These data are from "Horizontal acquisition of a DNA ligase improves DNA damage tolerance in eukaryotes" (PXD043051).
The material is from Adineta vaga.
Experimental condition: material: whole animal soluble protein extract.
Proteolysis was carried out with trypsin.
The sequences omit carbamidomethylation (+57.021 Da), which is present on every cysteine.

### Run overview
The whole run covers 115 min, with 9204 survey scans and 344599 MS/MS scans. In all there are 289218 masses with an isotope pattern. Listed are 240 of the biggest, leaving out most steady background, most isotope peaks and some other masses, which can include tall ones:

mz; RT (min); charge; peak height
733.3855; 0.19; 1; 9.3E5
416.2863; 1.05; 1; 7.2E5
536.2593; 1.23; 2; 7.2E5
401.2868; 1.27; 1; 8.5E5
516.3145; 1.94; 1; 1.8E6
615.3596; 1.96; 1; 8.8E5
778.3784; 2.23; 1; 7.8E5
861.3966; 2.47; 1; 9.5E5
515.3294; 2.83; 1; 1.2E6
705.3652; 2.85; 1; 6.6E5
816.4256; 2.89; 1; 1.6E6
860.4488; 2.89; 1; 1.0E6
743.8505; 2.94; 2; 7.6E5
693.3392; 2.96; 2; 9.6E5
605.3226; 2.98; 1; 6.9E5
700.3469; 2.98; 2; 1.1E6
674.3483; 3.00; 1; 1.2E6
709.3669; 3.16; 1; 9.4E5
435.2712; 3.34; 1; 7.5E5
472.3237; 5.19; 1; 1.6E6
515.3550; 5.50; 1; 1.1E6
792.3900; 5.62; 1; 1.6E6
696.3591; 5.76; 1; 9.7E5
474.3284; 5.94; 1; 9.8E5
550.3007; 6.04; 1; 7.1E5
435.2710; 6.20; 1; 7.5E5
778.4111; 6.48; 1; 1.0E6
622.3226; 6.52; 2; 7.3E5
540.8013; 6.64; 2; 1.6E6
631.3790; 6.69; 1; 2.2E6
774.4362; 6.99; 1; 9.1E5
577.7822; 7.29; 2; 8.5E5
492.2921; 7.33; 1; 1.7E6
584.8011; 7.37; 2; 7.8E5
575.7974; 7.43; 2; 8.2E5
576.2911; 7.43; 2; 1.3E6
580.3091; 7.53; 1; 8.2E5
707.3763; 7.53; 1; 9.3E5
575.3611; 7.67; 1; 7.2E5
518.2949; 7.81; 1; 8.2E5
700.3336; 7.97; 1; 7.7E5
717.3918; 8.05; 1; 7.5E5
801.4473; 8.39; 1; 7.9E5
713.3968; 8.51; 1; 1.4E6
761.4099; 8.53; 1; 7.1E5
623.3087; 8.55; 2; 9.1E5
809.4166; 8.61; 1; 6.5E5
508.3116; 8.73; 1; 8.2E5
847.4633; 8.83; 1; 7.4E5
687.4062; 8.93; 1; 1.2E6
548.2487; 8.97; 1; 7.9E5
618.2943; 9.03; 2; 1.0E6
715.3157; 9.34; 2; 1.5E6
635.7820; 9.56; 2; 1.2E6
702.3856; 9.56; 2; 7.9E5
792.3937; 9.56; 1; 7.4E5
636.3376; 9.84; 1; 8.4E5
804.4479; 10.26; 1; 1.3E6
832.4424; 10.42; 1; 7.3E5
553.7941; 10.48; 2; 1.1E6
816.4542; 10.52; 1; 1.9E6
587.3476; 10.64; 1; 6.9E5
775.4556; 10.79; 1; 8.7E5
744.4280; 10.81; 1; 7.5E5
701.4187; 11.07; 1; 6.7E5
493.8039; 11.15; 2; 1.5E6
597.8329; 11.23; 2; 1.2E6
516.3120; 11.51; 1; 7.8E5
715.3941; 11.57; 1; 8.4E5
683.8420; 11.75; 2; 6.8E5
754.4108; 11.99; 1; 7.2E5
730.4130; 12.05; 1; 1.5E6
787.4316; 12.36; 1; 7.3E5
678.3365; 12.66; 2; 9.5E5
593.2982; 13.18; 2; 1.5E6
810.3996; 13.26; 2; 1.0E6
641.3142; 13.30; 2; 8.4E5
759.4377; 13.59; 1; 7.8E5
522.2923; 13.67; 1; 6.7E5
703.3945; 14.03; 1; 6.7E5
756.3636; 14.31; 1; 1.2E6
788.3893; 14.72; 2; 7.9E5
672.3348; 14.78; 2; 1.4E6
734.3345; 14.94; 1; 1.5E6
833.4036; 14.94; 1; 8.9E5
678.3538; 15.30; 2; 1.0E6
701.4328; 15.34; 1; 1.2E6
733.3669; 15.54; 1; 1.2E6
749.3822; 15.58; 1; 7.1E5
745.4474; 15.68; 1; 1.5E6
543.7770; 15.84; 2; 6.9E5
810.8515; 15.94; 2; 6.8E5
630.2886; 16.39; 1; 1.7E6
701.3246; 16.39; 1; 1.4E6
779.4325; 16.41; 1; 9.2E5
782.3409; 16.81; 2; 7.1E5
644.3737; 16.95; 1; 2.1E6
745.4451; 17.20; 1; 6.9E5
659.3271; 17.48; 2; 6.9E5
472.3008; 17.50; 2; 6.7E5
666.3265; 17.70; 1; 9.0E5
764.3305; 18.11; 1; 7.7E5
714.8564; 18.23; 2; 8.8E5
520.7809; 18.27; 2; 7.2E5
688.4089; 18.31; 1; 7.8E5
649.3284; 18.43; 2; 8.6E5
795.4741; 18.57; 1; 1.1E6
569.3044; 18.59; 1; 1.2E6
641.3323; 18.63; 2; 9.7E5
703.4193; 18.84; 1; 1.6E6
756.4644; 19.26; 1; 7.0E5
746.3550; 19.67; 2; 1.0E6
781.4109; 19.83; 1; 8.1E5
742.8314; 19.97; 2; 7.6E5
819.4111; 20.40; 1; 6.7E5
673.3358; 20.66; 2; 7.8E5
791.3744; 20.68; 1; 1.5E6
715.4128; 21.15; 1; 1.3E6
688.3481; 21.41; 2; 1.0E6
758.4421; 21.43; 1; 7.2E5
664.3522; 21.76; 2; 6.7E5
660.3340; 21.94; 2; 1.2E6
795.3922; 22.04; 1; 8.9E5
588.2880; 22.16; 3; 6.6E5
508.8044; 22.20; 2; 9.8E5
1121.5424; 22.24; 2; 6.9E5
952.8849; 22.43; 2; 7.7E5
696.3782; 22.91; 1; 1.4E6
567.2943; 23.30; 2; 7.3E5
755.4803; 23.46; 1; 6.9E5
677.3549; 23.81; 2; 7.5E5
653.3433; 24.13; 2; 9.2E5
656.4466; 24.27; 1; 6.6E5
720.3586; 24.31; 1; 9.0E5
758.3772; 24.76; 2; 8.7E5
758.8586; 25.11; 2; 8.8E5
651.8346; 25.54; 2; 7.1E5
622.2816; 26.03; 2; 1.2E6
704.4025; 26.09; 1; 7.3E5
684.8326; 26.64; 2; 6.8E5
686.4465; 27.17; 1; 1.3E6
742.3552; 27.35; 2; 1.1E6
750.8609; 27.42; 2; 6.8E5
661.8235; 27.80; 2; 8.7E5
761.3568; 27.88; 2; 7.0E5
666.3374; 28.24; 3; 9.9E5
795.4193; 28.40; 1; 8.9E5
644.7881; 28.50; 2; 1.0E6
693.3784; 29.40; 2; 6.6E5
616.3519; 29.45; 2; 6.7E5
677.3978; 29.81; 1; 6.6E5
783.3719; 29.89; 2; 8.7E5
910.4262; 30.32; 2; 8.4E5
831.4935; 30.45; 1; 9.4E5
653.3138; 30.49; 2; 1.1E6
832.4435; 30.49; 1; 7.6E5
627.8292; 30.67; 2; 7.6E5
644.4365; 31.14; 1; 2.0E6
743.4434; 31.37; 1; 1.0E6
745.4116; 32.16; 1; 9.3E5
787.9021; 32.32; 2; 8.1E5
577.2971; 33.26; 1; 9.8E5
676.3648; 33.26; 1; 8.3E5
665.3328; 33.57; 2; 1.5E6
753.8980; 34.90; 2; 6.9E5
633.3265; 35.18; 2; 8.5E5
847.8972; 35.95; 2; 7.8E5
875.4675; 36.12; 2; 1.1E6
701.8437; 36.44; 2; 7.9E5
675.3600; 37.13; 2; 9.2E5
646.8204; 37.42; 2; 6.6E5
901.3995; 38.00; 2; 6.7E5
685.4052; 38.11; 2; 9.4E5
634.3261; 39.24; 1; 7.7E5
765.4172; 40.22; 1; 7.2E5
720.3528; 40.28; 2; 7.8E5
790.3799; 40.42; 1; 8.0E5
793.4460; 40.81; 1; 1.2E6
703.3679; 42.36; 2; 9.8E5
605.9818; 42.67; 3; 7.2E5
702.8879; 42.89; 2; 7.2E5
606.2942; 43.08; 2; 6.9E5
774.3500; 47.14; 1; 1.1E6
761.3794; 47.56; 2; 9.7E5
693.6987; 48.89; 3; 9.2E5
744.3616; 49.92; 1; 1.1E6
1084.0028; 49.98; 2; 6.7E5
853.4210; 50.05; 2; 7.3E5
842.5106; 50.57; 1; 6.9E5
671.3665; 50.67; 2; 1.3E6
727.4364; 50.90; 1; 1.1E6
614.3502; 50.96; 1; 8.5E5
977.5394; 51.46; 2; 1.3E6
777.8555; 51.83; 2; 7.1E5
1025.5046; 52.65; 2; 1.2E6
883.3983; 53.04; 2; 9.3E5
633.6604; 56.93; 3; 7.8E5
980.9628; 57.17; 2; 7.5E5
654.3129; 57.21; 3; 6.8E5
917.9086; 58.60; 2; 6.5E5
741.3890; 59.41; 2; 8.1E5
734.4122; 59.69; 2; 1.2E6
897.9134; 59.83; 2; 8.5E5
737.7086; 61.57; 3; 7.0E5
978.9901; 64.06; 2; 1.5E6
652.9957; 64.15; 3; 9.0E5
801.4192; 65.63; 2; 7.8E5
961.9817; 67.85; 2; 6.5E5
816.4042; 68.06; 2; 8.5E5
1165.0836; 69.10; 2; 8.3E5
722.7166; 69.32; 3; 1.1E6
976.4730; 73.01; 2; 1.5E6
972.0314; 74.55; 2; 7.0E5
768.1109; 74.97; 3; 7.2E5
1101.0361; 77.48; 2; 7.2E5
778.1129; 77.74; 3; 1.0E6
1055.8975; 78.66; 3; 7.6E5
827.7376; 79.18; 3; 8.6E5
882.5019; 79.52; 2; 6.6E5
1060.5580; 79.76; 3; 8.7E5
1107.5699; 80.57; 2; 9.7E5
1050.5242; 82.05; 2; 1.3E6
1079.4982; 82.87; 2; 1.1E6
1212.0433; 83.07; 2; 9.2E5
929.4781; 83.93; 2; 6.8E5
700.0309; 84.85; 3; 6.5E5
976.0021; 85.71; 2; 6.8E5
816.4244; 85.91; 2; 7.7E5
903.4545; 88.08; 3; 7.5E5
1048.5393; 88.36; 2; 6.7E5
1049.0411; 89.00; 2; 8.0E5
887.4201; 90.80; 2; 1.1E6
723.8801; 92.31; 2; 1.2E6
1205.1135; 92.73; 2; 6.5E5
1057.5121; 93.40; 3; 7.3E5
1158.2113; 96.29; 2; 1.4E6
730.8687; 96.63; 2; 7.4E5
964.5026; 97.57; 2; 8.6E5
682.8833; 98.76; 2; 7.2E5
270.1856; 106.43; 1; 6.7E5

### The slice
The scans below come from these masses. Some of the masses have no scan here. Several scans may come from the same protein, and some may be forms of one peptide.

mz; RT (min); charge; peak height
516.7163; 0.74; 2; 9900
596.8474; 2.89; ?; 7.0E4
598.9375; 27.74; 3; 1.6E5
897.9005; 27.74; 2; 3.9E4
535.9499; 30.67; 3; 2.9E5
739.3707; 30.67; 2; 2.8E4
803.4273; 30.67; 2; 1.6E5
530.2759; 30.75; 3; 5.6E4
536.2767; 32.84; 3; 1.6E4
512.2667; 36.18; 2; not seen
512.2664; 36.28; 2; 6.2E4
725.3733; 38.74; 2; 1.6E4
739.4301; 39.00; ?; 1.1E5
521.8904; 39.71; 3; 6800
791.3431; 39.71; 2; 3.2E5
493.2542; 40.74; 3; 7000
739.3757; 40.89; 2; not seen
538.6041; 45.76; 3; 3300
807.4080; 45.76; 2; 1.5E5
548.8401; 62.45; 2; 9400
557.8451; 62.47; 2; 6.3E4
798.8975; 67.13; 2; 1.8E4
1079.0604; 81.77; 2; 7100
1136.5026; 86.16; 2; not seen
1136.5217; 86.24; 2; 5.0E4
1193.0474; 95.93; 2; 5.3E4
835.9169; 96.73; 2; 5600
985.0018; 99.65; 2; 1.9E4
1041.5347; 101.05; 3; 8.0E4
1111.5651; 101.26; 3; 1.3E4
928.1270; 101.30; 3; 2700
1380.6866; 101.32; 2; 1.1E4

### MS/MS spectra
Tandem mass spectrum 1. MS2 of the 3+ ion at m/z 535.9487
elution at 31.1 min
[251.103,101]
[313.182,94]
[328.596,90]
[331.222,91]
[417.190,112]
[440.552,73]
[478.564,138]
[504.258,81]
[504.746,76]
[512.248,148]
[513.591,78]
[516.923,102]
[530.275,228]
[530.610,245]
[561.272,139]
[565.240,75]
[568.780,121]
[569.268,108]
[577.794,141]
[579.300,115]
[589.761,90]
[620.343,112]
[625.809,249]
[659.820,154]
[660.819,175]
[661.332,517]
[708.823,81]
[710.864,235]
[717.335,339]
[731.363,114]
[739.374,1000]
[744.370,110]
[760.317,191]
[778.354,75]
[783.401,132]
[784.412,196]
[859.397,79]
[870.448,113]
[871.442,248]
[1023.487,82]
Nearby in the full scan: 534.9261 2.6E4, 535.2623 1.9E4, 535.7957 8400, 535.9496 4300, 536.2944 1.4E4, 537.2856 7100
Marked peaks: y13^2 = 739.374 | y11^2 = 661.332 | y10^2 = 625.809 | p-NH3^3 13C = 530.610 | y12^2 = 710.864 | p-NH3^3 = 530.275 | y6-NH3 = 760.317 | y8^2 = 512.248 | y4 = 561.272 | y9^2 = 569.268 | y2 = 331.222 | y8 = 1023.487 | y7-NH3 = 859.397
Match: KGVAINFVTDDDRR [0.99]

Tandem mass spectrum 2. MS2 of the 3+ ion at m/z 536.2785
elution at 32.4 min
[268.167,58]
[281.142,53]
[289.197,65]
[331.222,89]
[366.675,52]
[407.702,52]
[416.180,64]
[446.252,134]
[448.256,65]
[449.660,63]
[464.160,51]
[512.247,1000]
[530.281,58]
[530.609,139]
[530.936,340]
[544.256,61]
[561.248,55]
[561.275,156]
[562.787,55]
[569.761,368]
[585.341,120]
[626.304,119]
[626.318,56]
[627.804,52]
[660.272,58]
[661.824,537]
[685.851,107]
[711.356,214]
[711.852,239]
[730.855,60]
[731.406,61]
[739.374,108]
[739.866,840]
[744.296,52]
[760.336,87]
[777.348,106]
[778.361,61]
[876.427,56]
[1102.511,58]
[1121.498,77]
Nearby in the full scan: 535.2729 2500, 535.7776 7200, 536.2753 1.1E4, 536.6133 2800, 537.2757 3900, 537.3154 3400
Compared with scan 1, the neutral mass is about 0.99 Da heavier. Shared peaks include scan 1's y2, y4 and y8^2. Moved by the same mass, divided by the ion's charge: that scan's y9^2 to 569.761, y10^2 to 626.304, y11^2 to 661.824, y12^2 to 711.356, y13^2 to 739.866.
Marked peaks: y8^2 = 512.247 | y13^2 = 739.866 | y11^2 = 661.824 | y9^2 = 569.761 | y12^2 13C = 711.852 | y12^2 = 711.356 | y4 = 561.275 | p-NH3^3 = 530.609 | y3 = 446.252 | y10^2 = 626.304 | y6 = 777.348 | y2 = 331.222 | y9-NH3 = 1121.498 | y4-NH3 = 544.256 | b7 = 731.406 | y13-H2O^2 = 730.855 | b3-NH3 = 268.167 | p-H2O^3 = 530.281 | y7 = 876.427 | y9-NH3^2 = 561.248 | y4^2 = 281.142
Match: KGVAIN(+0.98)FVTDDDRR [0.99]

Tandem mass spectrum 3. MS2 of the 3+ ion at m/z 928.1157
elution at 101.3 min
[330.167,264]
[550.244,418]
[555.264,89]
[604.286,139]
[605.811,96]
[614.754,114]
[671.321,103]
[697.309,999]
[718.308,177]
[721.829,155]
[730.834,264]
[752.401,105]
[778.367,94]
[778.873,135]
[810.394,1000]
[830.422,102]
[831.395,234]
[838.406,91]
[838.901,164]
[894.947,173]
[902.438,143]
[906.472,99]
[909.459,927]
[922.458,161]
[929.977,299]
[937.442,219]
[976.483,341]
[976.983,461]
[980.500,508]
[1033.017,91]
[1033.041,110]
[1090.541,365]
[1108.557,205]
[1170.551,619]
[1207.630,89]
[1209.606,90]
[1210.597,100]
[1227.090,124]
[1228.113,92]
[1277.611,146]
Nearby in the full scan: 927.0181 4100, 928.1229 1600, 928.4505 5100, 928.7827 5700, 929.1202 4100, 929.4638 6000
Marked peaks: y6 = 810.394 | y5 = 697.309 | y7 = 909.459 | y19^2 = 1170.551 | y8 = 980.500 | y16^2 13C = 976.983 | y4 = 550.244 | y18^2 = 1090.541 | y16^2 = 976.483 | b3 = 330.167 | b7 = 831.395 | y9 = 1108.557 | b6 = 718.308 | y15^2 = 894.947 | y21^2 = 1277.611 | y20^2 = 1227.090 | y17^2 = 1033.017 | y10 = 1209.606
Match: LDTLCDLYETLTITQAVIFCNTR + a sodium ion in place of a proton (+21.982 Da) (site open) [0.90]

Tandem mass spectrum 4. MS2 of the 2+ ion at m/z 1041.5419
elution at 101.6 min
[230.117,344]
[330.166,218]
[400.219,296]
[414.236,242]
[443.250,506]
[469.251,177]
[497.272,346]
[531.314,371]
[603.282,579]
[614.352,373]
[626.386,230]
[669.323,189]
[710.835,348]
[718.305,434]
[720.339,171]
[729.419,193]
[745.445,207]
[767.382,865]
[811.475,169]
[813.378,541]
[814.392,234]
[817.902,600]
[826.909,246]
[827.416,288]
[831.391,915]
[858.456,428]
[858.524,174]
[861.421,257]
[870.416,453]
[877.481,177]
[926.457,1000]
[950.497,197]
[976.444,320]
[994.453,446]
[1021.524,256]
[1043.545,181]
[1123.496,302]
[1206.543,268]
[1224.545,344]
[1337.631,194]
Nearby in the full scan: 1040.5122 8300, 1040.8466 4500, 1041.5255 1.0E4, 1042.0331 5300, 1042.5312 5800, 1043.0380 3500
Relative to scan 3, this peptide measures about 700.26 Da lighter. Shared peaks include scan 3's b3, b6 and b7.
Marked peaks: b7 = 831.391 | b5 = 603.282 | b7-H2O = 813.378 | b4 = 443.250 | b8 = 994.453 | b6 = 718.305 | y5 = 531.314 | b10 = 1224.545 | b8-H2O = 976.444 | b9 = 1123.496 | int. TQAV = 400.219 | b10-H2O = 1206.543 | int. ITQA = 414.236 | y6-H2O = 626.386 | b3 = 330.166 | y7 = 745.445 | b11 = 1337.631 | y8 = 858.524
Match: LDTLCDLYETLTITQAVI [0.99]

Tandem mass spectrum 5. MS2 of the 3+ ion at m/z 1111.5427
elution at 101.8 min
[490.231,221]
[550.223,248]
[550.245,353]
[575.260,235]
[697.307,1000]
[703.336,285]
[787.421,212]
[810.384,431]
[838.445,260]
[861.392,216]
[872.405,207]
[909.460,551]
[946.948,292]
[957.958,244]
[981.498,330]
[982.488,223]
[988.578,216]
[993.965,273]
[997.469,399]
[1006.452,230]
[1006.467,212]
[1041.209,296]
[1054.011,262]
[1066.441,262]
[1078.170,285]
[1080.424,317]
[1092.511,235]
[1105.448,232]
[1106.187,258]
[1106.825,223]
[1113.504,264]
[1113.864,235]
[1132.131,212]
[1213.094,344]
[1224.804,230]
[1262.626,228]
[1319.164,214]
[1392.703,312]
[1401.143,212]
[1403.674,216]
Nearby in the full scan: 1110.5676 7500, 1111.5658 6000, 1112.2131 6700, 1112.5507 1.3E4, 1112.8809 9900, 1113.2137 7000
Compared with scan 3, the neutral mass is about 550.28 Da heavier. The peaks in common include that scan's y4, y5, y6 and y7.
Marked peaks: y5 = 697.307 | y7 = 909.460 | y6 = 810.384 | b16-NH3^2 = 997.469 | y4 = 550.245 | b15-NH3^2 = 946.948 | b17-NH3^2 = 1054.011 | b11 = 1403.674
Match: EEWKLDTLCDLYETLTITQAVIFCNTR [0.60]; something else [0.40]

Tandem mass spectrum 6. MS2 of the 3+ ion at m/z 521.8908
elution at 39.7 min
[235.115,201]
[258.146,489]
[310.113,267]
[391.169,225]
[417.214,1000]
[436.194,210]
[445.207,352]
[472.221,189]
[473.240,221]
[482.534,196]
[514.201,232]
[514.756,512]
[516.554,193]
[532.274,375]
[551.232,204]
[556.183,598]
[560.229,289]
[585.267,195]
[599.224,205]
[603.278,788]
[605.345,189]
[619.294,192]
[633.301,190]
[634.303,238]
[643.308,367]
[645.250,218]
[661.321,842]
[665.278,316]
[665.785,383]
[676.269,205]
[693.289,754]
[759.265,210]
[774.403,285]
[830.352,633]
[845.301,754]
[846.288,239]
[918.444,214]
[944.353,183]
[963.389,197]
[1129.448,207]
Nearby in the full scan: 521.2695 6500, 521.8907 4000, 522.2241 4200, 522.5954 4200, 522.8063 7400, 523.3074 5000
Marked peaks: int. FTVS(-18.01) = 417.214 | b6 = 603.278 | y6 = 693.289 | y7 = 830.352 | y2-NH3 = 258.146 | b4-H2O = 445.207 | b12^2 = 645.250 | b8^2 = 436.194 | y6-NH3 = 676.269 | y10^2 = 551.232 | b6-H2O = 585.267 | y8-NH3 = 944.353
Match: DFTVS(-18.01)AMHGDMDQK [0.20]; DFT(-18.01)VSAMHGDMDQK [0.10]; D(-18.01)FTVSAMHGDMDQK [0.05]; something else [0.65]

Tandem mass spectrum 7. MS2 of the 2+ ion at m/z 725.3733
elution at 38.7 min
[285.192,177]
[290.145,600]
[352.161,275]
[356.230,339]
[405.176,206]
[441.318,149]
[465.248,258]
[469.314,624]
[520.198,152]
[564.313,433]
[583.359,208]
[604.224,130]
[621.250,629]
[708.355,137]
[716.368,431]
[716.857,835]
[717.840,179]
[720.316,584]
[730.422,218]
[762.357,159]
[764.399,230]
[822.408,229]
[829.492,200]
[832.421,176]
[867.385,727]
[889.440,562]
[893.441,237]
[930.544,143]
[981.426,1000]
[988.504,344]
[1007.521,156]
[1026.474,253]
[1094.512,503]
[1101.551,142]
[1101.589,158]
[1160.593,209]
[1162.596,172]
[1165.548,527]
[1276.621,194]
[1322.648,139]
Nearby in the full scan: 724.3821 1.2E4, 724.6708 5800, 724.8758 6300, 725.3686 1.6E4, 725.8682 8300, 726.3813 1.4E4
Marked peaks: y8 = 981.426 | p-NH3^2 = 716.857 | y7 = 867.385 | y5 = 621.250 | b5 = 469.314 | y2 = 290.145 | y6 = 720.316 | y10 = 1165.548 | y9 = 1094.512 | p-H2O^2 = 716.368 | b4 = 356.230 | b7 = 730.422 | b11 = 1160.593 | b6 = 583.359 | y3 = 405.176 | b8 = 829.492 | b3 = 285.192 | y4 = 520.198 | a5 = 441.318 | b9 = 930.544 | y5-NH3 = 604.224
Match: KGVAINFVTDDDR [0.99]

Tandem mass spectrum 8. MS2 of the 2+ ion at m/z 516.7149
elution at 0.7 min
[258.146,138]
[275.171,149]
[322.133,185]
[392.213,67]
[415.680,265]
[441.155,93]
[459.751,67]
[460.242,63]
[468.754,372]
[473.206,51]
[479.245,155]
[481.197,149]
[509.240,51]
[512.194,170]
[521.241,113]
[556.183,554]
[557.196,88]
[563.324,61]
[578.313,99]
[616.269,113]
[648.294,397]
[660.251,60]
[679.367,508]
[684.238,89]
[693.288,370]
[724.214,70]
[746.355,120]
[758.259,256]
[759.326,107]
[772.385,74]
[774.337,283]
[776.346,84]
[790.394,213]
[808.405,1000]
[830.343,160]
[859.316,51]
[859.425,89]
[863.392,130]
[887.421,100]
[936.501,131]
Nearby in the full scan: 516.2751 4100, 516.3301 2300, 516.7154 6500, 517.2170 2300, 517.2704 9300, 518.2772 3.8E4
Marked peaks: y6 = 693.288 | y7^2 = 415.680 | b7 = 758.259 | b3-H2O = 322.133 | b5 = 512.194 | y7 = 830.343 | y2 = 275.171 | y8^2 = 481.197 | y2-NH3 = 258.146 | y4 = 521.241 | int. MHGD = 441.155
Match: AMHGDMDQK [0.99]

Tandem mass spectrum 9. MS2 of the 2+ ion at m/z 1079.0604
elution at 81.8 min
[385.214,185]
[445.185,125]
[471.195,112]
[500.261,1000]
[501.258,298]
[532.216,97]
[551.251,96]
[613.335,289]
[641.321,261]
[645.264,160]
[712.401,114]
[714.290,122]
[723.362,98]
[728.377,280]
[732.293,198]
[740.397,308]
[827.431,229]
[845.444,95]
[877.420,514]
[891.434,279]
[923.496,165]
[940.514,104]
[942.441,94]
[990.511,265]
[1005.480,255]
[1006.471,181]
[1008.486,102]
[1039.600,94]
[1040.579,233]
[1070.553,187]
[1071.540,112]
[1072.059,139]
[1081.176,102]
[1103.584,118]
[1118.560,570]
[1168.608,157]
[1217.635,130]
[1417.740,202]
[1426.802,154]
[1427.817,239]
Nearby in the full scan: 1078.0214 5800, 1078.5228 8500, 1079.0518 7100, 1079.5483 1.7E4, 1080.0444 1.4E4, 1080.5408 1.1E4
Marked peaks: y4 = 500.261 | y9 = 1118.560 | b7 = 740.397 | y5 = 613.335 | y6 = 728.377 | y7 = 891.434 | b6 = 641.321 | y8 = 1005.480 | b8 = 827.431 | y12 = 1417.740 | p-NH3^2 = 1070.553 | b4 = 385.214 | b9-NH3 = 923.496 | y10 = 1217.635 | a7 = 712.401 | b9 = 940.514 | b7-NH3 = 723.362
Match: GIDVQQVSLVINYDLPNNR [0.90]
Apparently also in the isolation window: NAQMAESPLLLLGGCAANLSK, 2+, precursor 1079.56. Ions: b4 = 445.185 | y9 = 877.420 | b9 = 942.441 | y10 = 990.511 | b11 = 1168.608

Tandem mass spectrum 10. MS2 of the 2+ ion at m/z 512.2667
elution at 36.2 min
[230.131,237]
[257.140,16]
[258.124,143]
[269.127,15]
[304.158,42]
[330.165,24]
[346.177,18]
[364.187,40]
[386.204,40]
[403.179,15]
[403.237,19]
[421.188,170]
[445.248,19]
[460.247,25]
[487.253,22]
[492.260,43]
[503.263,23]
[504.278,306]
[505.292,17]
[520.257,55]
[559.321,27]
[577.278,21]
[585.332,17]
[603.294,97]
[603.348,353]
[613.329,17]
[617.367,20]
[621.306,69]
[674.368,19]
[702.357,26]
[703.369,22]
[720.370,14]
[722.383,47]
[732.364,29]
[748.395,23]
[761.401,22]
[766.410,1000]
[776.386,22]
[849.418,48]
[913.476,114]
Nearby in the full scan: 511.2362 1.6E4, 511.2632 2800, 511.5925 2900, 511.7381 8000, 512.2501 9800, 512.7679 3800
Marked peaks: no ion series assigned
Match: no confident match

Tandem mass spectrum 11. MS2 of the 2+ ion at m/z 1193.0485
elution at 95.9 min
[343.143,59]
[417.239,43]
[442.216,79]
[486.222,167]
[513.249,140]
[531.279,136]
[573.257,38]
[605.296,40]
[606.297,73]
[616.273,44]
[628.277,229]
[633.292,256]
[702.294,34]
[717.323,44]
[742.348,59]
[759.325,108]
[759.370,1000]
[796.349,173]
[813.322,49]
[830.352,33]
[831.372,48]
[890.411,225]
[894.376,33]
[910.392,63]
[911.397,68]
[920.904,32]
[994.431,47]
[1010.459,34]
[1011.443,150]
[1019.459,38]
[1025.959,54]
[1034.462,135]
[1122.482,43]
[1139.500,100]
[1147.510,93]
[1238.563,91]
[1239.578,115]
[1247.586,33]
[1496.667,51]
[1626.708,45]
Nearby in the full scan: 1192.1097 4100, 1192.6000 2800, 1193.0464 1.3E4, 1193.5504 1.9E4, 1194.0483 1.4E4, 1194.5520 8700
Marked peaks: y7 = 759.370 | b5 = 633.292 | int. PMNVAD = 628.277 | y8 = 890.411 | b6 = 796.349 | b4 = 486.222 | b8 = 1011.443 | int. PMNVA = 513.249 | y5 = 531.279 | b9 = 1139.500 | y10 = 1147.510 | b10 = 1238.563 | b7 13C = 911.397 | b7 = 910.392 | int. PMN = 343.143 | y7-NH3 = 742.348 | b13 = 1626.708 | y4 = 417.239 | b9-NH3 = 1122.482 | a5 = 605.296 | y9 = 1019.459
Match: DIEQFYNTQVQEMPMNVADL [0.99]

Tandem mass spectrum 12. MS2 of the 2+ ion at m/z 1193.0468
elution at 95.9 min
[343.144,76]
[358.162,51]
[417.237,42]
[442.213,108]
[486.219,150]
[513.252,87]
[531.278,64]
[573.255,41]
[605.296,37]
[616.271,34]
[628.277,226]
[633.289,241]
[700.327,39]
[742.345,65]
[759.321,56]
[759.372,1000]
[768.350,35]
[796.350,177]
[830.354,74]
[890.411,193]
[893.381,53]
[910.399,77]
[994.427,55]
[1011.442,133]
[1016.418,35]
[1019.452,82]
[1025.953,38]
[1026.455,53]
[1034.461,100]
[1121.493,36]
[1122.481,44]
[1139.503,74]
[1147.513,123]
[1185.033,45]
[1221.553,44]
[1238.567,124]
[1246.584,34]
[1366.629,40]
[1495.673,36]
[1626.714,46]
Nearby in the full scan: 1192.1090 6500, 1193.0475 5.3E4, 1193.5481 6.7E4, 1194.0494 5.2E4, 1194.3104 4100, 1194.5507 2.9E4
Same precursor as scan 11 and at about the same time. Shared peaks include that scan's b10, b13, y4, y5, y7, y8, y9 and y10.
Marked peaks: y7 = 759.372 | b5 = 633.289 | int. PMNVAD = 628.277 | y8 = 890.411 | b6 = 796.350 | b4 = 486.219 | b8 = 1011.442 | b10 = 1238.567 | y10 = 1147.513 | int. PMNV = 442.213 | int. PMNVA = 513.252 | y9 = 1019.452 | b7 = 910.399 | int. PMN = 343.144 | b9 = 1139.503 | y7-NH3 = 742.345 | y5 = 531.278 | b3 = 358.162 | b13 = 1626.714 | b10-NH3 = 1221.553 | b9-NH3 = 1122.481 | y4 = 417.237 | b11 = 1366.629 | a5 = 605.296 | b12 = 1495.673 | b9-H2O = 1121.493 | y11 = 1246.584
Match: DIEQFYNTQVQEMPMNVADL [0.99]

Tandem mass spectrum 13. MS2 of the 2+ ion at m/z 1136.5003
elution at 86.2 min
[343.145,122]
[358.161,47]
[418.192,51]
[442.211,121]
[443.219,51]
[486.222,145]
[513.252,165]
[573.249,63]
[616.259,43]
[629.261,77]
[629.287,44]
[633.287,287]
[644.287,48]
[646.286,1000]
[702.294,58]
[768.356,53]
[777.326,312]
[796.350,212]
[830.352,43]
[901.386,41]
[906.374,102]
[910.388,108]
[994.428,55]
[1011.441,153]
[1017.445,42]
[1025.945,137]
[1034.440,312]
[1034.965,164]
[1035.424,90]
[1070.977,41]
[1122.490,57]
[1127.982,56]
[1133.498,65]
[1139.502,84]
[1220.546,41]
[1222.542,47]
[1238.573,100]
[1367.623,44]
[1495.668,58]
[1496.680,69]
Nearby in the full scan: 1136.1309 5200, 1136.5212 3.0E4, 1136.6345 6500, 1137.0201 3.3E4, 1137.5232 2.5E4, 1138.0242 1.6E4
Relative to scan 12, this peptide measures about 113.09 Da lighter. Shared peaks include scan 12's b4, b5, b6, b7, b8, b9, b10 and b12. Shifted by that mass: scan 12's y5 to 418.192 (y4 here), y7 to 646.286 (y6 here), y8 to 777.326 (y7 here), y9 to 906.374 (y8 here), y10 to 1034.440 (y9 here).
Marked peaks: y6 = 646.286 | y7 = 777.326 | y9 = 1034.440 | b5 = 633.287 | b6 = 796.350 | int. PMNVA = 513.252 | b8 = 1011.441 | b4 = 486.222 | int. PMN = 343.145 | int. PMNV = 442.211 | b7 = 910.388 | y8 = 906.374 | b10 = 1238.573 | b9 = 1139.502 | y6-NH3 = 629.261 | b12 13C = 1496.680 | y10 = 1133.498 | b12 = 1495.668 | p-NH3^2 = 1127.982 | a6 = 768.356 | y4 = 418.192 | b3 = 358.161 | b5-NH3 = 616.259 | b10-H2O = 1220.546
Match: DIEQFYNTQVQEMPMNVAD [0.99]

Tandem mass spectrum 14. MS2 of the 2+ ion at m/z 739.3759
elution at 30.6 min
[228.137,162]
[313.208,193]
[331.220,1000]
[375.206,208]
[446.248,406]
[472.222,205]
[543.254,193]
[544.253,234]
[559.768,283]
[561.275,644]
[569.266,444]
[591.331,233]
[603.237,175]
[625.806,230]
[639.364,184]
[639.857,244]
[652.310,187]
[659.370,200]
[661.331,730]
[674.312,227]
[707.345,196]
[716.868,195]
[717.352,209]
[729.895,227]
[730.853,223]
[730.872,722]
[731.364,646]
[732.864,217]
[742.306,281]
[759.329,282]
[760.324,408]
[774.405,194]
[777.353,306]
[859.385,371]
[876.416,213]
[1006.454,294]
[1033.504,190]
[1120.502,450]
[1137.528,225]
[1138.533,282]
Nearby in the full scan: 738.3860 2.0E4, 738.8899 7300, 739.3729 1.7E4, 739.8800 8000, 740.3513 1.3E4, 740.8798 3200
Relative to scan 1, this peptide measures about 128.09 Da lighter. The peaks in common include that scan's y2, y4, y9^2, y10^2 and y11^2.
Marked peaks: y2 = 331.220 | y11^2 = 661.331 | y4 = 561.275 | y9-NH3 = 1120.502 | y9^2 = 569.266 | y6-NH3 = 760.324 | y3 = 446.248 | y7-NH3 = 859.385 | y6 = 777.353 | y8-NH3 = 1006.454 | y6-H2O = 759.329 | y9 13C = 1138.533 | y4-NH3 = 544.253 | y10^2 = 625.806 | y9 = 1137.528 | p-NH3^2 = 730.853 | y7 = 876.416 | y2-H2O = 313.208 | y4-H2O = 543.254 | b12^2 = 652.310 | b3 = 228.137
Match: GVAINFVTDDDRR [0.99]

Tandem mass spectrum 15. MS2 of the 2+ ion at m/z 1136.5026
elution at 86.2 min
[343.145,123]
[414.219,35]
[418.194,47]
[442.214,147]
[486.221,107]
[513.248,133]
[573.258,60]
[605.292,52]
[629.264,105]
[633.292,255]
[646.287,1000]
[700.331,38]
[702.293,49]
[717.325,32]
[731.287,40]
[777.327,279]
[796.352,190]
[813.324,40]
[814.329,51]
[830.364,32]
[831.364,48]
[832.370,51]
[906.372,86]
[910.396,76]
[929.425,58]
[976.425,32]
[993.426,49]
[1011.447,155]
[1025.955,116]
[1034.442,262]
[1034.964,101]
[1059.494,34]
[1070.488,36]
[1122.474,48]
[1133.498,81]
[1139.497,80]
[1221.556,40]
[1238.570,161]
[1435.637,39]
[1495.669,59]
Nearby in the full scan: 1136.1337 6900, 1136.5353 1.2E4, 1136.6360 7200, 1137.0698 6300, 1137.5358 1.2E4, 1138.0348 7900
Same precursor as scan 13 and at about the same time. Shared peaks include that scan's b9, b10, b12, y4, y6, y7, y8 and y10.
Marked peaks: y6 = 646.287 | y7 = 777.327 | b5 = 633.292 | b6 = 796.352 | b10 = 1238.570 | b8 = 1011.447 | int. PMNV = 442.214 | int. PMNVA = 513.248 | int. PMN = 343.145 | b4 = 486.221 | y6-NH3 = 629.264 | y8 = 906.372 | y10 = 1133.498 | b9 = 1139.497 | b7 = 910.396 | b12 = 1495.669 | a5 = 605.292 | b8-H2O = 993.426 | b9-NH3 = 1122.474 | y4 = 418.194
Match: DIEQFYNTQVQEMPMNVAD [0.99]

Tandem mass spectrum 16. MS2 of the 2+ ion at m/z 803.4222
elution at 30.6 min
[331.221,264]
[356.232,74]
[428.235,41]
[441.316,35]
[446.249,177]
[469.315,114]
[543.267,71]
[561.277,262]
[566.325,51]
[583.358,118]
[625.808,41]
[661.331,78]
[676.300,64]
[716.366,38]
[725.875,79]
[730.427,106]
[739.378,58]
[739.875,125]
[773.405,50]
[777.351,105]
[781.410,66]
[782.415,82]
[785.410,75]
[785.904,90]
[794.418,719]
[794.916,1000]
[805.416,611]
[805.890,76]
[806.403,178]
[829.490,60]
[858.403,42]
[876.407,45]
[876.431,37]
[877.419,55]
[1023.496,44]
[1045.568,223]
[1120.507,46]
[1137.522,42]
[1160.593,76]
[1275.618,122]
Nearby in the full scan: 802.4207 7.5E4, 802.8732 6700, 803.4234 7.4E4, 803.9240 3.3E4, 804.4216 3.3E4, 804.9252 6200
Same neutral mass as scan 1, in a different charge state and at about the same time. Recurring here: scan 1's y2, y4, y8, y10^2, y11^2 and y13^2.
Marked peaks: p-NH3^2 = 794.916 | p-H2O^2 = 794.418 | y2 = 331.221 | y4 = 561.277 | b10 = 1045.568 | y3 = 446.249 | b12 = 1275.618 | b6 = 583.358 | b5 = 469.315 | b7 = 730.427 | y6 = 777.351 | y11^2 = 661.331 | b11 = 1160.593 | b4 = 356.232 | y4-H2O = 543.267 | y5 = 676.300 | b8 = 829.490 | y13^2 = 739.378 | b6-NH3 = 566.325 | y9-NH3 = 1120.507 | y7 = 876.407 | y8 = 1023.496 | y9 = 1137.522 | y7-H2O = 858.403 | y3-H2O = 428.235 | y10^2 = 625.808 | b13^2 = 716.366
Match: KGVAINFVTDDDRR [0.99]

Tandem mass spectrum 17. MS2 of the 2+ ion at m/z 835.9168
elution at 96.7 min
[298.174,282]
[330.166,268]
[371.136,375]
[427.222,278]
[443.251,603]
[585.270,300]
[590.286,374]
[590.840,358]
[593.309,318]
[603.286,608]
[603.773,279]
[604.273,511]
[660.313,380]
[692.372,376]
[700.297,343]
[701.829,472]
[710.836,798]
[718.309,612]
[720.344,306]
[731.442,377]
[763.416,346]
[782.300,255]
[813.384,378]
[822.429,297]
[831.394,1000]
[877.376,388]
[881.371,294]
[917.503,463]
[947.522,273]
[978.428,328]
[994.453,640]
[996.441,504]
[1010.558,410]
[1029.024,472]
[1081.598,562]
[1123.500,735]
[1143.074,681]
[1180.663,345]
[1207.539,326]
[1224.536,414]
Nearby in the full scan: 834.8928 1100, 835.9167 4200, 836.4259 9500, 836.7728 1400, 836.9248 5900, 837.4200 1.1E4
Relative to scan 4, the neutral mass is about 411.25 Da lighter. Recurring here: scan 4's b3, b4, b5, b6, b7, b8, b9 and b10.
Marked peaks: b7 = 831.394 | b9 = 1123.500 | b8 = 994.453 | b6 = 718.309 | b5 = 603.286 | b4 = 443.251 | b10 = 1224.536 | b7-H2O = 813.384 | b6-H2O = 700.297 | b5-H2O = 585.270 | y7-H2O = 822.429 | b3 = 330.166
Match: LDTLCDLYETLTIT [0.99]

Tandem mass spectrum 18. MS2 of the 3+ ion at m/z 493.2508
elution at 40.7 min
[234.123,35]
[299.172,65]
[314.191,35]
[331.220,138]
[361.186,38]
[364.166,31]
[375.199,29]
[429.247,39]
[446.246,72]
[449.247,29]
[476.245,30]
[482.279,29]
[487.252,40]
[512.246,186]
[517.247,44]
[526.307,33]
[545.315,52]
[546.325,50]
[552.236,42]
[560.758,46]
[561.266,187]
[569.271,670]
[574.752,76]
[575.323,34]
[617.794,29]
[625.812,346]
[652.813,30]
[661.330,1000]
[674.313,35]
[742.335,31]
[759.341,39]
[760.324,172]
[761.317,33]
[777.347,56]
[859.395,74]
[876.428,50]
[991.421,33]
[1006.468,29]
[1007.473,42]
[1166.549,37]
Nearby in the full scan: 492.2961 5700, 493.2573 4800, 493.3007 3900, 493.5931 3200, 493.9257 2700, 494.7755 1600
Same neutral mass as scan 14, at another charge, but 10 min later. The peaks in common include scan 14's y2, y3, y4, y6, y7, y9^2, y10^2 and y11^2.
Marked peaks: y11^2 = 661.330 | y9^2 = 569.271 | y10^2 = 625.812 | y4 = 561.266 | y8^2 = 512.246 | y6-NH3 = 760.324 | y2 = 331.220 | y7-NH3 = 859.395 | y3 = 446.246 | int. AIN = 299.172 | y6 = 777.347 | y7 = 876.428 | y9-NH3^2 = 560.758 | p-H2O^3 = 487.252 | y6-H2O = 759.341 | int. NFV = 361.186 | y2-NH3 = 314.191 | y11-NH3^2 = 652.813 | y8-NH3 = 1006.468 | int. INF = 375.199
Match: GVAINFVTDDDRR [0.99]

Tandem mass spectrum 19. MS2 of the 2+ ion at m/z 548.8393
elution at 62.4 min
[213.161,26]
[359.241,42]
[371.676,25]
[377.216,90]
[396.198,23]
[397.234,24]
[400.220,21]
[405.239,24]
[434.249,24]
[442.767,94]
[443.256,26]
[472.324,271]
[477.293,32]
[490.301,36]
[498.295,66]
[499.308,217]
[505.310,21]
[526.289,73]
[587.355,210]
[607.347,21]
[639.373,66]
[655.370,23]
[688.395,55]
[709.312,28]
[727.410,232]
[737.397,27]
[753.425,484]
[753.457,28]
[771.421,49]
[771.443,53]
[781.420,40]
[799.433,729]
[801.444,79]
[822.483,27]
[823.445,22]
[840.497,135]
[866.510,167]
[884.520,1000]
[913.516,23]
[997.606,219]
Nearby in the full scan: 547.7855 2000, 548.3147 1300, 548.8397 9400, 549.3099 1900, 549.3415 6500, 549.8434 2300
Marked peaks: y8 = 884.520 | y7-H2O = 753.425 | y4 = 472.324 | y9 = 997.606 | y9^2 = 499.308 | y5 = 587.355 | y8-H2O = 866.510 | y8^2 = 442.767 | y7-H2O^2 = 377.216 | y6 = 688.395 | y7 = 771.443 | y3 = 359.241 | y9-H2O^2 = 490.301 | b2 = 213.161 | y8-NH3^2 = 434.249 | b6-H2O = 607.347
Match: VLIT(-18.01)TDLLAR [0.85]; something else [0.15]

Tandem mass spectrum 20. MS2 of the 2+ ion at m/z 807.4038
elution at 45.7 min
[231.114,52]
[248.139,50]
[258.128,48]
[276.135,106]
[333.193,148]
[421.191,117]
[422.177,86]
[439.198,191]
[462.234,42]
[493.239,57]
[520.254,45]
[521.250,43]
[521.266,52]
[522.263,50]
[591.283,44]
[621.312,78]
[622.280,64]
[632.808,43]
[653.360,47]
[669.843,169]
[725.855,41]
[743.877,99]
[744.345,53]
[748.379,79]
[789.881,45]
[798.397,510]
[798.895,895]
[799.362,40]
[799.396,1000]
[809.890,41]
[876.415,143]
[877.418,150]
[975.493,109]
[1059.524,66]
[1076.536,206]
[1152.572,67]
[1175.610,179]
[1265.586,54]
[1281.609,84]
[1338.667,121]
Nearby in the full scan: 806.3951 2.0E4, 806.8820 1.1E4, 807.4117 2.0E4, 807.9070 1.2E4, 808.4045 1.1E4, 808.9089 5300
Marked peaks: p-NH3^2 13C = 799.396 | p-NH3^2 = 798.895 | p-H2O^2 = 798.397 | y8 = 1076.536 | b3 = 439.198 | y9 = 1175.610 | y10^2 = 669.843 | y6 13C = 877.418 | y2 = 333.193 | y6 = 876.415 | y10 = 1338.667 | b3-H2O = 421.191 | y7 = 975.493 | b2 = 276.135 | b3-NH3 = 422.177 | b10 = 1281.609 | b5-H2O = 621.312 | b9 = 1152.572 | y8-NH3 = 1059.524 | b5-NH3 = 622.280 | a2 = 248.139 | b2-H2O = 258.128 | b4-H2O = 520.254 | y4 = 591.283 | y3 = 462.234
Match: QFYVTVEREEWK [0.99]

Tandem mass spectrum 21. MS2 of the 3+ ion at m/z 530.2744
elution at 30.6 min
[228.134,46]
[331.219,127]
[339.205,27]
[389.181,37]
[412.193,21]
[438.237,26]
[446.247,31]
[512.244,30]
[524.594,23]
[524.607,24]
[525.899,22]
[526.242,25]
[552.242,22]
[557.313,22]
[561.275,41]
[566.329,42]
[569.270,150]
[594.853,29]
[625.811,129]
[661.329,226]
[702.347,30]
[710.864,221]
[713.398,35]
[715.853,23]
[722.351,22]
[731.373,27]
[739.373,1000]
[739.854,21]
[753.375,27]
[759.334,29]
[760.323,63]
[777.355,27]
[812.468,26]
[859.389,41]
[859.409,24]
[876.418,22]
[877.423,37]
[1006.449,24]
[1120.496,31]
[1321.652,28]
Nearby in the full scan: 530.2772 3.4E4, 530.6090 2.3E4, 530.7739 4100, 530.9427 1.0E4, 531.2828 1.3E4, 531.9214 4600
Marked peaks: no ion series assigned
Match: not identified

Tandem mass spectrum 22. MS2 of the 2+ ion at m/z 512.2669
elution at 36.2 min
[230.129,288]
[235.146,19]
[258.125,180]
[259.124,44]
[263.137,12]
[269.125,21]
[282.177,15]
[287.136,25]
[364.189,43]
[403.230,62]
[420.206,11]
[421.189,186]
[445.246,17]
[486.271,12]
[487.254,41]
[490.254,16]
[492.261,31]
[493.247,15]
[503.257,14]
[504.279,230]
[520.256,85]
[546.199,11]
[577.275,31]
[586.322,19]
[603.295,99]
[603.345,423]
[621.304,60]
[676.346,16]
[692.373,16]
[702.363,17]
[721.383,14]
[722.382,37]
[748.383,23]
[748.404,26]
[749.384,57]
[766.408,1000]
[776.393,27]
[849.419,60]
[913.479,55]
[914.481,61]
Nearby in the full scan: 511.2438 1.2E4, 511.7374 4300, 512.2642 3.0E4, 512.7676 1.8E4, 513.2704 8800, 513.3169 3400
Marked peaks: no ion series assigned
Match: none found

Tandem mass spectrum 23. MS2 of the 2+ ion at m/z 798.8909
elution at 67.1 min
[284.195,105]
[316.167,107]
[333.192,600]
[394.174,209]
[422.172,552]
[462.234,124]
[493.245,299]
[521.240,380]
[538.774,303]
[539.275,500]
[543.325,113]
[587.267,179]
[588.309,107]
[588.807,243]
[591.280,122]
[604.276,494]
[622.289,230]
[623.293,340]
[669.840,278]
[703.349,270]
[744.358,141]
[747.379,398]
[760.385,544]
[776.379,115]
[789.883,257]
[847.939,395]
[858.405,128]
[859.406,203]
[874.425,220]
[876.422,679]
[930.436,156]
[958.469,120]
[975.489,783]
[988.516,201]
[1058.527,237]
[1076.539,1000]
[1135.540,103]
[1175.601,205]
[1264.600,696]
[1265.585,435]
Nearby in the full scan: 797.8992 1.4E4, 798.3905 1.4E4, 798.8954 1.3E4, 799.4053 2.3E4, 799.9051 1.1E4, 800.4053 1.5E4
Relative to scan 20, the neutral mass is about 17.03 Da lighter. Recurring here: scan 20's y2, y3, y4, y6, y7, y8, y9 and y10^2. Moved by the same mass: scan 20's b3 to 422.172, b9 to 1135.540, b10 to 1264.600.
Marked peaks: y8 = 1076.539 | y7 = 975.489 | b10 = 1264.600 | y6 = 876.422 | y2 = 333.192 | b3 = 422.172 | b5-H2O = 604.276 | y5 = 747.379 | b4 = 521.240 | y8^2 = 538.774 | a4 = 493.245 | y10^2 = 669.840 | b6-H2O = 703.349 | p-H2O^2 = 789.883 | y8-H2O = 1058.527 | b5 = 622.289 | a3 = 394.174 | y9 = 1175.601 | y6-H2O = 858.405 | y3 = 462.234 | y4 = 591.280 | y7-NH3 = 958.469 | y9^2 = 588.309 | y2-NH3 = 316.167 | b9 = 1135.540
Match: (-17.03)-QFYVTVEREEWK [0.99]

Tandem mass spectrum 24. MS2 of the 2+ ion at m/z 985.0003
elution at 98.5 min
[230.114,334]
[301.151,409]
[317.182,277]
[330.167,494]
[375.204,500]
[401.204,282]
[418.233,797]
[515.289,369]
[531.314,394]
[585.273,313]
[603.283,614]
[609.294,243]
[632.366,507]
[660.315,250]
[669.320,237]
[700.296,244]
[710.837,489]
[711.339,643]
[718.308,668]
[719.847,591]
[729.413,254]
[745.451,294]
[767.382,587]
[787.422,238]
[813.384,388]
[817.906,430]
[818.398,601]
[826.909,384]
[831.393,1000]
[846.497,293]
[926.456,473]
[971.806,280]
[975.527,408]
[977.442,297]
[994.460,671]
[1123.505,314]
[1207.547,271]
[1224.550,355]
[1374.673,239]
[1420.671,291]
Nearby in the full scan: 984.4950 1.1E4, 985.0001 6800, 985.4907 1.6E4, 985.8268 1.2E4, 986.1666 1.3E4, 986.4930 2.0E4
Compared with scan 4, this peptide measures about 113.08 Da lighter. Recurring here: scan 4's b3, b5, b6, b7, b8, b9 and b10. Moved by the same mass: scan 4's y5 to 418.233 (y4 here), y7 to 632.366 (y6 here), y8 to 745.451 (y7 here).
Marked peaks: b7 = 831.393 | y4 = 418.233 | b8 = 994.460 | b6 = 718.308 | b5 = 603.283 | y6 = 632.366 | b3 = 330.167 | int. TQA = 301.151 | y9 = 975.527 | y5 = 531.314 | b7-H2O = 813.384 | b10 = 1224.550 | int. TQ = 230.114 | b9 = 1123.505 | b5-H2O = 585.273 | y7 = 745.451 | y8 = 846.497 | b12-H2O = 1420.671 | y4-NH3 = 401.204 | y3 = 317.182 | b6-H2O = 700.296
Match: LDTLCDLYETLTITQAV [0.99]

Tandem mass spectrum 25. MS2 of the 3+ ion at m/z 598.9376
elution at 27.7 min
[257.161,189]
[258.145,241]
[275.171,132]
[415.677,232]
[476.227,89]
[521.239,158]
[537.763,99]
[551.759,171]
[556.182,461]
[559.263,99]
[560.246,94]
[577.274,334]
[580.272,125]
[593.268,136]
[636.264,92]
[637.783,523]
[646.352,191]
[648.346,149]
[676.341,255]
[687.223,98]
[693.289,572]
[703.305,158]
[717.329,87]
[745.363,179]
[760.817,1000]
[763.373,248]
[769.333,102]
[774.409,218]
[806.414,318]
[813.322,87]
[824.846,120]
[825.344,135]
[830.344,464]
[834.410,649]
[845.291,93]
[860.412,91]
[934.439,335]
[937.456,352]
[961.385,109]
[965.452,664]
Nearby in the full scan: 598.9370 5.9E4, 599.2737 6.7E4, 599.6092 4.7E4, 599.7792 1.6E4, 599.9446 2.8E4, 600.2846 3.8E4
Against scan 8, the neutral mass is about 762.38 Da heavier. Recurring here: scan 8's y2, y4, y6, y7 and y7^2.
Marked peaks: b14^2 = 760.817 | b9 = 965.452 | b8 = 834.410 | y6 = 693.289 | b12^2 = 637.783 | y7 = 830.344 | a9 = 937.456 | b5 = 577.274 | a8 = 806.414 | b6 = 676.341 | b7 = 763.373 | y2-NH3 = 258.145 | y7^2 = 415.677 | y2-H2O = 257.161 | b7-H2O = 745.363 | b10^2 = 551.759 | y4 = 521.239 | b13^2 = 703.305 | a6 = 648.346 | b15^2 13C = 825.344 | y2 = 275.171 | b11^2 = 580.272 | b15^2 = 824.846 | y8 = 961.385 | b5-H2O = 559.263 | b5-NH3 = 560.246 | y5 = 636.264 | b4 = 476.227 | y7-NH3 = 813.322
Match: GRDFTVSAMHGDMDQK [0.99]

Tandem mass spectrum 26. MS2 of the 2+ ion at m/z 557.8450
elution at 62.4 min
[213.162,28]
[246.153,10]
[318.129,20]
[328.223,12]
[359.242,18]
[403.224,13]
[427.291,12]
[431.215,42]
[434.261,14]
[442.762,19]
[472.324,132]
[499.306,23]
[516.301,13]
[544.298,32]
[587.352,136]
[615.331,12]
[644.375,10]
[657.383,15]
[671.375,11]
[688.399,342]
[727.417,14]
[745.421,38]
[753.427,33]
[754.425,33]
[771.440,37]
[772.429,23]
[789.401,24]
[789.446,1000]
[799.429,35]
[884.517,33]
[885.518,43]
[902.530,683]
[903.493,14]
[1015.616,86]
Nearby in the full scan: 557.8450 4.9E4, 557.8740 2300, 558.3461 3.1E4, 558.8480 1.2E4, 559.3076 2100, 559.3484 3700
Marked peaks: y7 = 789.446 | y8 = 902.530 | y6 = 688.399 | y5 = 587.352 | y4 = 472.324 | y9 = 1015.616 | int. ITTD = 431.215 | y7-H2O = 771.440 | y8-H2O = 884.517 | b2 = 213.162 | y9-H2O^2 = 499.306 | int. TTD = 318.129 | y8-H2O^2 = 442.762 | y3 = 359.242 | b4 = 427.291 | int. LIT = 328.223 | y6-NH3 = 671.375 | y2 = 246.153
Match: VLITTDLLAR [0.50]; VLLTTDLLAR [0.50]

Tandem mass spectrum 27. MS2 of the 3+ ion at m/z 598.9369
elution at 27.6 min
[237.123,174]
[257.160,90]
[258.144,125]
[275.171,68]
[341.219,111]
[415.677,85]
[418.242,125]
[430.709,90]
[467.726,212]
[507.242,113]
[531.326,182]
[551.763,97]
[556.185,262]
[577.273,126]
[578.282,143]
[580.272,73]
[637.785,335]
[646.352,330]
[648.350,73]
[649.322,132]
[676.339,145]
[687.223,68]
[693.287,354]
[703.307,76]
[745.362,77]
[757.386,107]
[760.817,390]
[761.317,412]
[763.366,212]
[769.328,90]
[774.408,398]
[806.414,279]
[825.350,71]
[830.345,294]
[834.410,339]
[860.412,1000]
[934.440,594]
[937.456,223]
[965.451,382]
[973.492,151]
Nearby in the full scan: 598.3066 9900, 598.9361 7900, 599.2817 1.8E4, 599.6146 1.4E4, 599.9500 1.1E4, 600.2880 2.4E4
The same precursor as scan 25 and at about the same time. Recurring here: scan 25's b11^2, b12^2, b13^2, b14^2, y2, y6, y7 and y7^2.
Marked peaks: b14^2 13C = 761.317 | b14^2 = 760.817 | b9 = 965.451 | y6 = 693.287 | b8 = 834.410 | b12^2 = 637.785 | y7 = 830.345 | a8 = 806.414 | a9 = 937.456 | b6 = 676.339 | b5 = 577.273 | y2-NH3 = 258.144 | b10^2 = 551.763 | y2-H2O = 257.160 | y7^2 = 415.677 | b7-H2O = 745.362 | b13^2 = 703.307 | b11^2 = 580.272 | a6 = 648.350 | y2 = 275.171
Match: GRDFTVSAMHGDMDQK [0.99]

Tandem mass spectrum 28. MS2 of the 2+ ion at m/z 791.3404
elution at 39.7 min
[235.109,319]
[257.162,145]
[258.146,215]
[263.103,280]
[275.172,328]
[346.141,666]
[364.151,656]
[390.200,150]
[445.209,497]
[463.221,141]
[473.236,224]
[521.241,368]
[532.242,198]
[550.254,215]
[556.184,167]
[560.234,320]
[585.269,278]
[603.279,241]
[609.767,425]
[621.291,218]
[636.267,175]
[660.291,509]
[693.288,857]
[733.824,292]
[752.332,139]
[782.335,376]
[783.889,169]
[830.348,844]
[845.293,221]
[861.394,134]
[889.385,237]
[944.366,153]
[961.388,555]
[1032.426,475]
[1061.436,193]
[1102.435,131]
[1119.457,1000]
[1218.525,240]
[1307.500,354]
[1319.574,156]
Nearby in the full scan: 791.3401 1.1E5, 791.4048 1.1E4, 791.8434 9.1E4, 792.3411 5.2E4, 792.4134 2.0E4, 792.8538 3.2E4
Compared with scan 27, the neutral mass is about 213.12 Da lighter. Recurring here: scan 27's y2, y6 and y7. Shifted by that mass: that scan's b5 to 364.151 (b3 here), b6 to 463.221 (b4 here), b8 to 621.291 (b6 here), b9 to 752.332 (b7 here).
Marked peaks: y10 = 1119.457 | y6 = 693.288 | y7 = 830.348 | b3-H2O = 346.141 | b3 = 364.151 | y8 = 961.388 | y12^2 = 660.291 | b4-H2O = 445.209 | y9 = 1032.426 | y11^2 = 609.767 | p-H2O^2 = 782.335 | y4 = 521.241 | b12 = 1307.500 | y2 = 275.172 | y10^2 = 560.234 | a2 = 235.109 | y13^2 = 733.824 | b2 = 263.103 | b6-H2O = 603.279 | y11 = 1218.525 | b8 = 889.385 | b6 = 621.291 | y2-NH3 = 258.146 | b5 = 550.254 | b5-H2O = 532.242 | b10 = 1061.436 | y5 = 636.267 | y12 = 1319.574 | y8-NH3 = 944.366 | y3 = 390.200 | y2-H2O = 257.162 | b4 = 463.221 | b7 = 752.332 | a8 = 861.394 | y10-NH3 = 1102.435
Match: DFTVSAMHGDMDQK [0.99]

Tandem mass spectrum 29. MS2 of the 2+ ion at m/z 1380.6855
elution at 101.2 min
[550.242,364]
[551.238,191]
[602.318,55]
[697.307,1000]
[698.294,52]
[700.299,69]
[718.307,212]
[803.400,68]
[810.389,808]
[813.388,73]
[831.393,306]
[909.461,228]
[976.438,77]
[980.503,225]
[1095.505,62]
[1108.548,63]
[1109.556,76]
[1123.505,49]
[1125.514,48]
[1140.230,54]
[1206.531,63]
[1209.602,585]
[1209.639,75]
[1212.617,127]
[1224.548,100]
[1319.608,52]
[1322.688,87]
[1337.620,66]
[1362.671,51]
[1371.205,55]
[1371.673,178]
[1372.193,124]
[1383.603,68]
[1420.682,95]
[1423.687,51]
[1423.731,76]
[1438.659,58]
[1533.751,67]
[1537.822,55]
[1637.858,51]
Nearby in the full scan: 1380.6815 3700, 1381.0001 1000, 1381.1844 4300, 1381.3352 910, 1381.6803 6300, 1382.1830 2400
Relative to scan 3, the neutral mass is about 21.97 Da lighter. Recurring here: scan 3's b7, y4, y5, y6, y7, y8, y9 and y10.
Marked peaks: y5 = 697.307 | y6 = 810.389 | y10 = 1209.602 | y4 = 550.242 | b7 = 831.393 | y7 = 909.461 | y8 = 980.503 | b6 = 718.307 | p-H2O^2 = 1371.673 | p-NH3^2 = 1372.193 | b10 = 1224.548 | b12-H2O = 1420.682 | y11 = 1322.688 | b8-H2O = 976.438 | y12 = 1423.731 | y9 13C = 1109.556 | b7-H2O = 813.388 | b6-H2O = 700.299 | a7 = 803.400 | b13-H2O = 1533.751 | b11 = 1337.620 | y9 = 1108.548 | b10-H2O = 1206.531 | a9 = 1095.505 | b12 = 1438.659 | b11-H2O = 1319.608 | y14 = 1637.858 | b9 = 1123.505
Match: LDTLCDLYETLTITQAVIFCNTR [0.99]

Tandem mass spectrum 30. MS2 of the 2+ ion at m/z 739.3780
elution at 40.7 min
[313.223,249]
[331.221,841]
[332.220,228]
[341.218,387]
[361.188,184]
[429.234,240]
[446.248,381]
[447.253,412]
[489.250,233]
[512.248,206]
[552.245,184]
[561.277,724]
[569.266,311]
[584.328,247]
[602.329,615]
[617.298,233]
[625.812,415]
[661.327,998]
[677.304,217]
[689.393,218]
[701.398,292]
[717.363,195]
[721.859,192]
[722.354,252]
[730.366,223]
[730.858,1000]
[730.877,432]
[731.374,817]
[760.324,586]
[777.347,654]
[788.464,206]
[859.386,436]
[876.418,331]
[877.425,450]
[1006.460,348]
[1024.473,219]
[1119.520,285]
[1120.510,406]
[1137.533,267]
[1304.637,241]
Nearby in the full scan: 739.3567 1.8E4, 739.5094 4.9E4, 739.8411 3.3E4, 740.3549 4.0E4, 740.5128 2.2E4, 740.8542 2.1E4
The same precursor as scan 14, but 10 min later. Recurring here: that scan's y3, y4, y6, y7, y9, y9^2, y10^2 and y11^2.
Marked peaks: p-NH3^2 = 730.858 | y11^2 = 661.327 | y2 = 331.221 | y4 = 561.277 | y6 = 777.347 | b6 = 602.329 | y6-NH3 = 760.324 | y7-NH3 = 859.386 | y10^2 = 625.812 | y9-NH3 = 1120.510 | b4 = 341.218 | y3 = 446.248 | y8-NH3 = 1006.460 | y7 = 876.418 | y9^2 = 569.266 | b7 = 701.398 | y9-H2O = 1119.520 | y9 = 1137.533 | a4 = 313.223 | y11-NH3 = 1304.637 | y10-NH3^2 = 617.298 | p-H2O^2 = 730.366 | y8^2 = 512.248 | int. NFV = 361.188
Match: GVAINFVTDDDRR [0.99]

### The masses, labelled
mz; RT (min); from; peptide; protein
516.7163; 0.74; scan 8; AMHGDMDQK; RNA helicase (A0A814TYV4)
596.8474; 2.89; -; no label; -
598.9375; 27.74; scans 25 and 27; GRDFTVSAMHGDMDQK; RNA helicase (A0A814TYV4)
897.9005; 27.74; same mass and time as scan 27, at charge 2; GRDFTVSAMHGDMDQK; RNA helicase (A0A814TYV4)
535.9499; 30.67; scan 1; KGVAINFVTDDDRR; RNA helicase (A0A814TYV4)
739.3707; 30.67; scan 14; GVAINFVTDDDRR; RNA helicase (A0A814TYV4)
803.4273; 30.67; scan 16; KGVAINFVTDDDRR; RNA helicase (A0A814TYV4)
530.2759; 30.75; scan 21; no label; -
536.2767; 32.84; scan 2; KGVAIN(+0.98)FVTDDDRR; RNA helicase (A0A814TYV4)
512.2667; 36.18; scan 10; no label; -
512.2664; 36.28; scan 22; no label; -
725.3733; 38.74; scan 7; KGVAINFVTDDDR; RNA helicase (A0A814TYV4)
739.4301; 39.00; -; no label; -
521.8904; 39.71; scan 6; DFTVS(-18.01)AMHGDMDQK (only a guess); RNA helicase (A0A814TYV4), if the peptide is right
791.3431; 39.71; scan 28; DFTVSAMHGDMDQK; RNA helicase (A0A814TYV4)
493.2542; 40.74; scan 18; GVAINFVTDDDRR; RNA helicase (A0A814TYV4)
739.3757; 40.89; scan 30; GVAINFVTDDDRR; RNA helicase (A0A814TYV4)
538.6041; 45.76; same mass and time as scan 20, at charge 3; QFYVTVEREEWK; RNA helicase (A0A814TYV4)
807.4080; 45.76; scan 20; QFYVTVEREEWK; RNA helicase (A0A814TYV4)
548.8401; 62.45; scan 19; VLIT(-18.01)TDLLAR; RNA helicase (A0A814TYV4)
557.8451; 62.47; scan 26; VLITTDLLAR (I or L uncertain); RNA helicase (A0A814TYV4)
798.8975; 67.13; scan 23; (-17.03)-QFYVTVEREEWK; RNA helicase (A0A814TYV4)
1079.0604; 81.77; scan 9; GIDVQQVSLVINYDLPNNR; RNA helicase (A0A814TYV4)
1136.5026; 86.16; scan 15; DIEQFYNTQVQEMPMNVAD; RNA helicase (A0A814TYV4)
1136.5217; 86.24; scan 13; DIEQFYNTQVQEMPMNVAD; RNA helicase (A0A814TYV4)
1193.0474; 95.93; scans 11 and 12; DIEQFYNTQVQEMPMNVADL; RNA helicase (A0A814TYV4)
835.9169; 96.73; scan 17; LDTLCDLYETLTIT; RNA helicase (A0A814TYV4)
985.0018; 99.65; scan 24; LDTLCDLYETLTITQAV; RNA helicase (A0A814TYV4)
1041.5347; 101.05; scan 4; LDTLCDLYETLTITQAVI; RNA helicase (A0A814TYV4)
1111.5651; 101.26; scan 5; EEWKLDTLCDLYETLTITQAVIFCNTR (uncertain); RNA helicase (A0A814TYV4), if the peptide is right
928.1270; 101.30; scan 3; LDTLCDLYETLTITQAVIFCNTR + a sodium ion in place of a proton (+21.982 Da) (site open); RNA helicase (A0A814TYV4)
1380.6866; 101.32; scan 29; LDTLCDLYETLTITQAVIFCNTR; RNA helicase (A0A814TYV4)

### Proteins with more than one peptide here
- Scans 1, 2, 3, 4, 7, 8, 9, 11, 12, 13, 14, 15, 16, 17, 18, 19, 20, 23, 24, 25, 26, 27, 28, 29 and 30: 15 peptides of RNA helicase (EDS130_LOCUS23447, A0A814TYV4, Adineta ricciae). These scans cover residues 276-310, 322-337, 353-381, 397-410 and 414-433 of its 434 residues. Scans 5 and 6 may belong here too.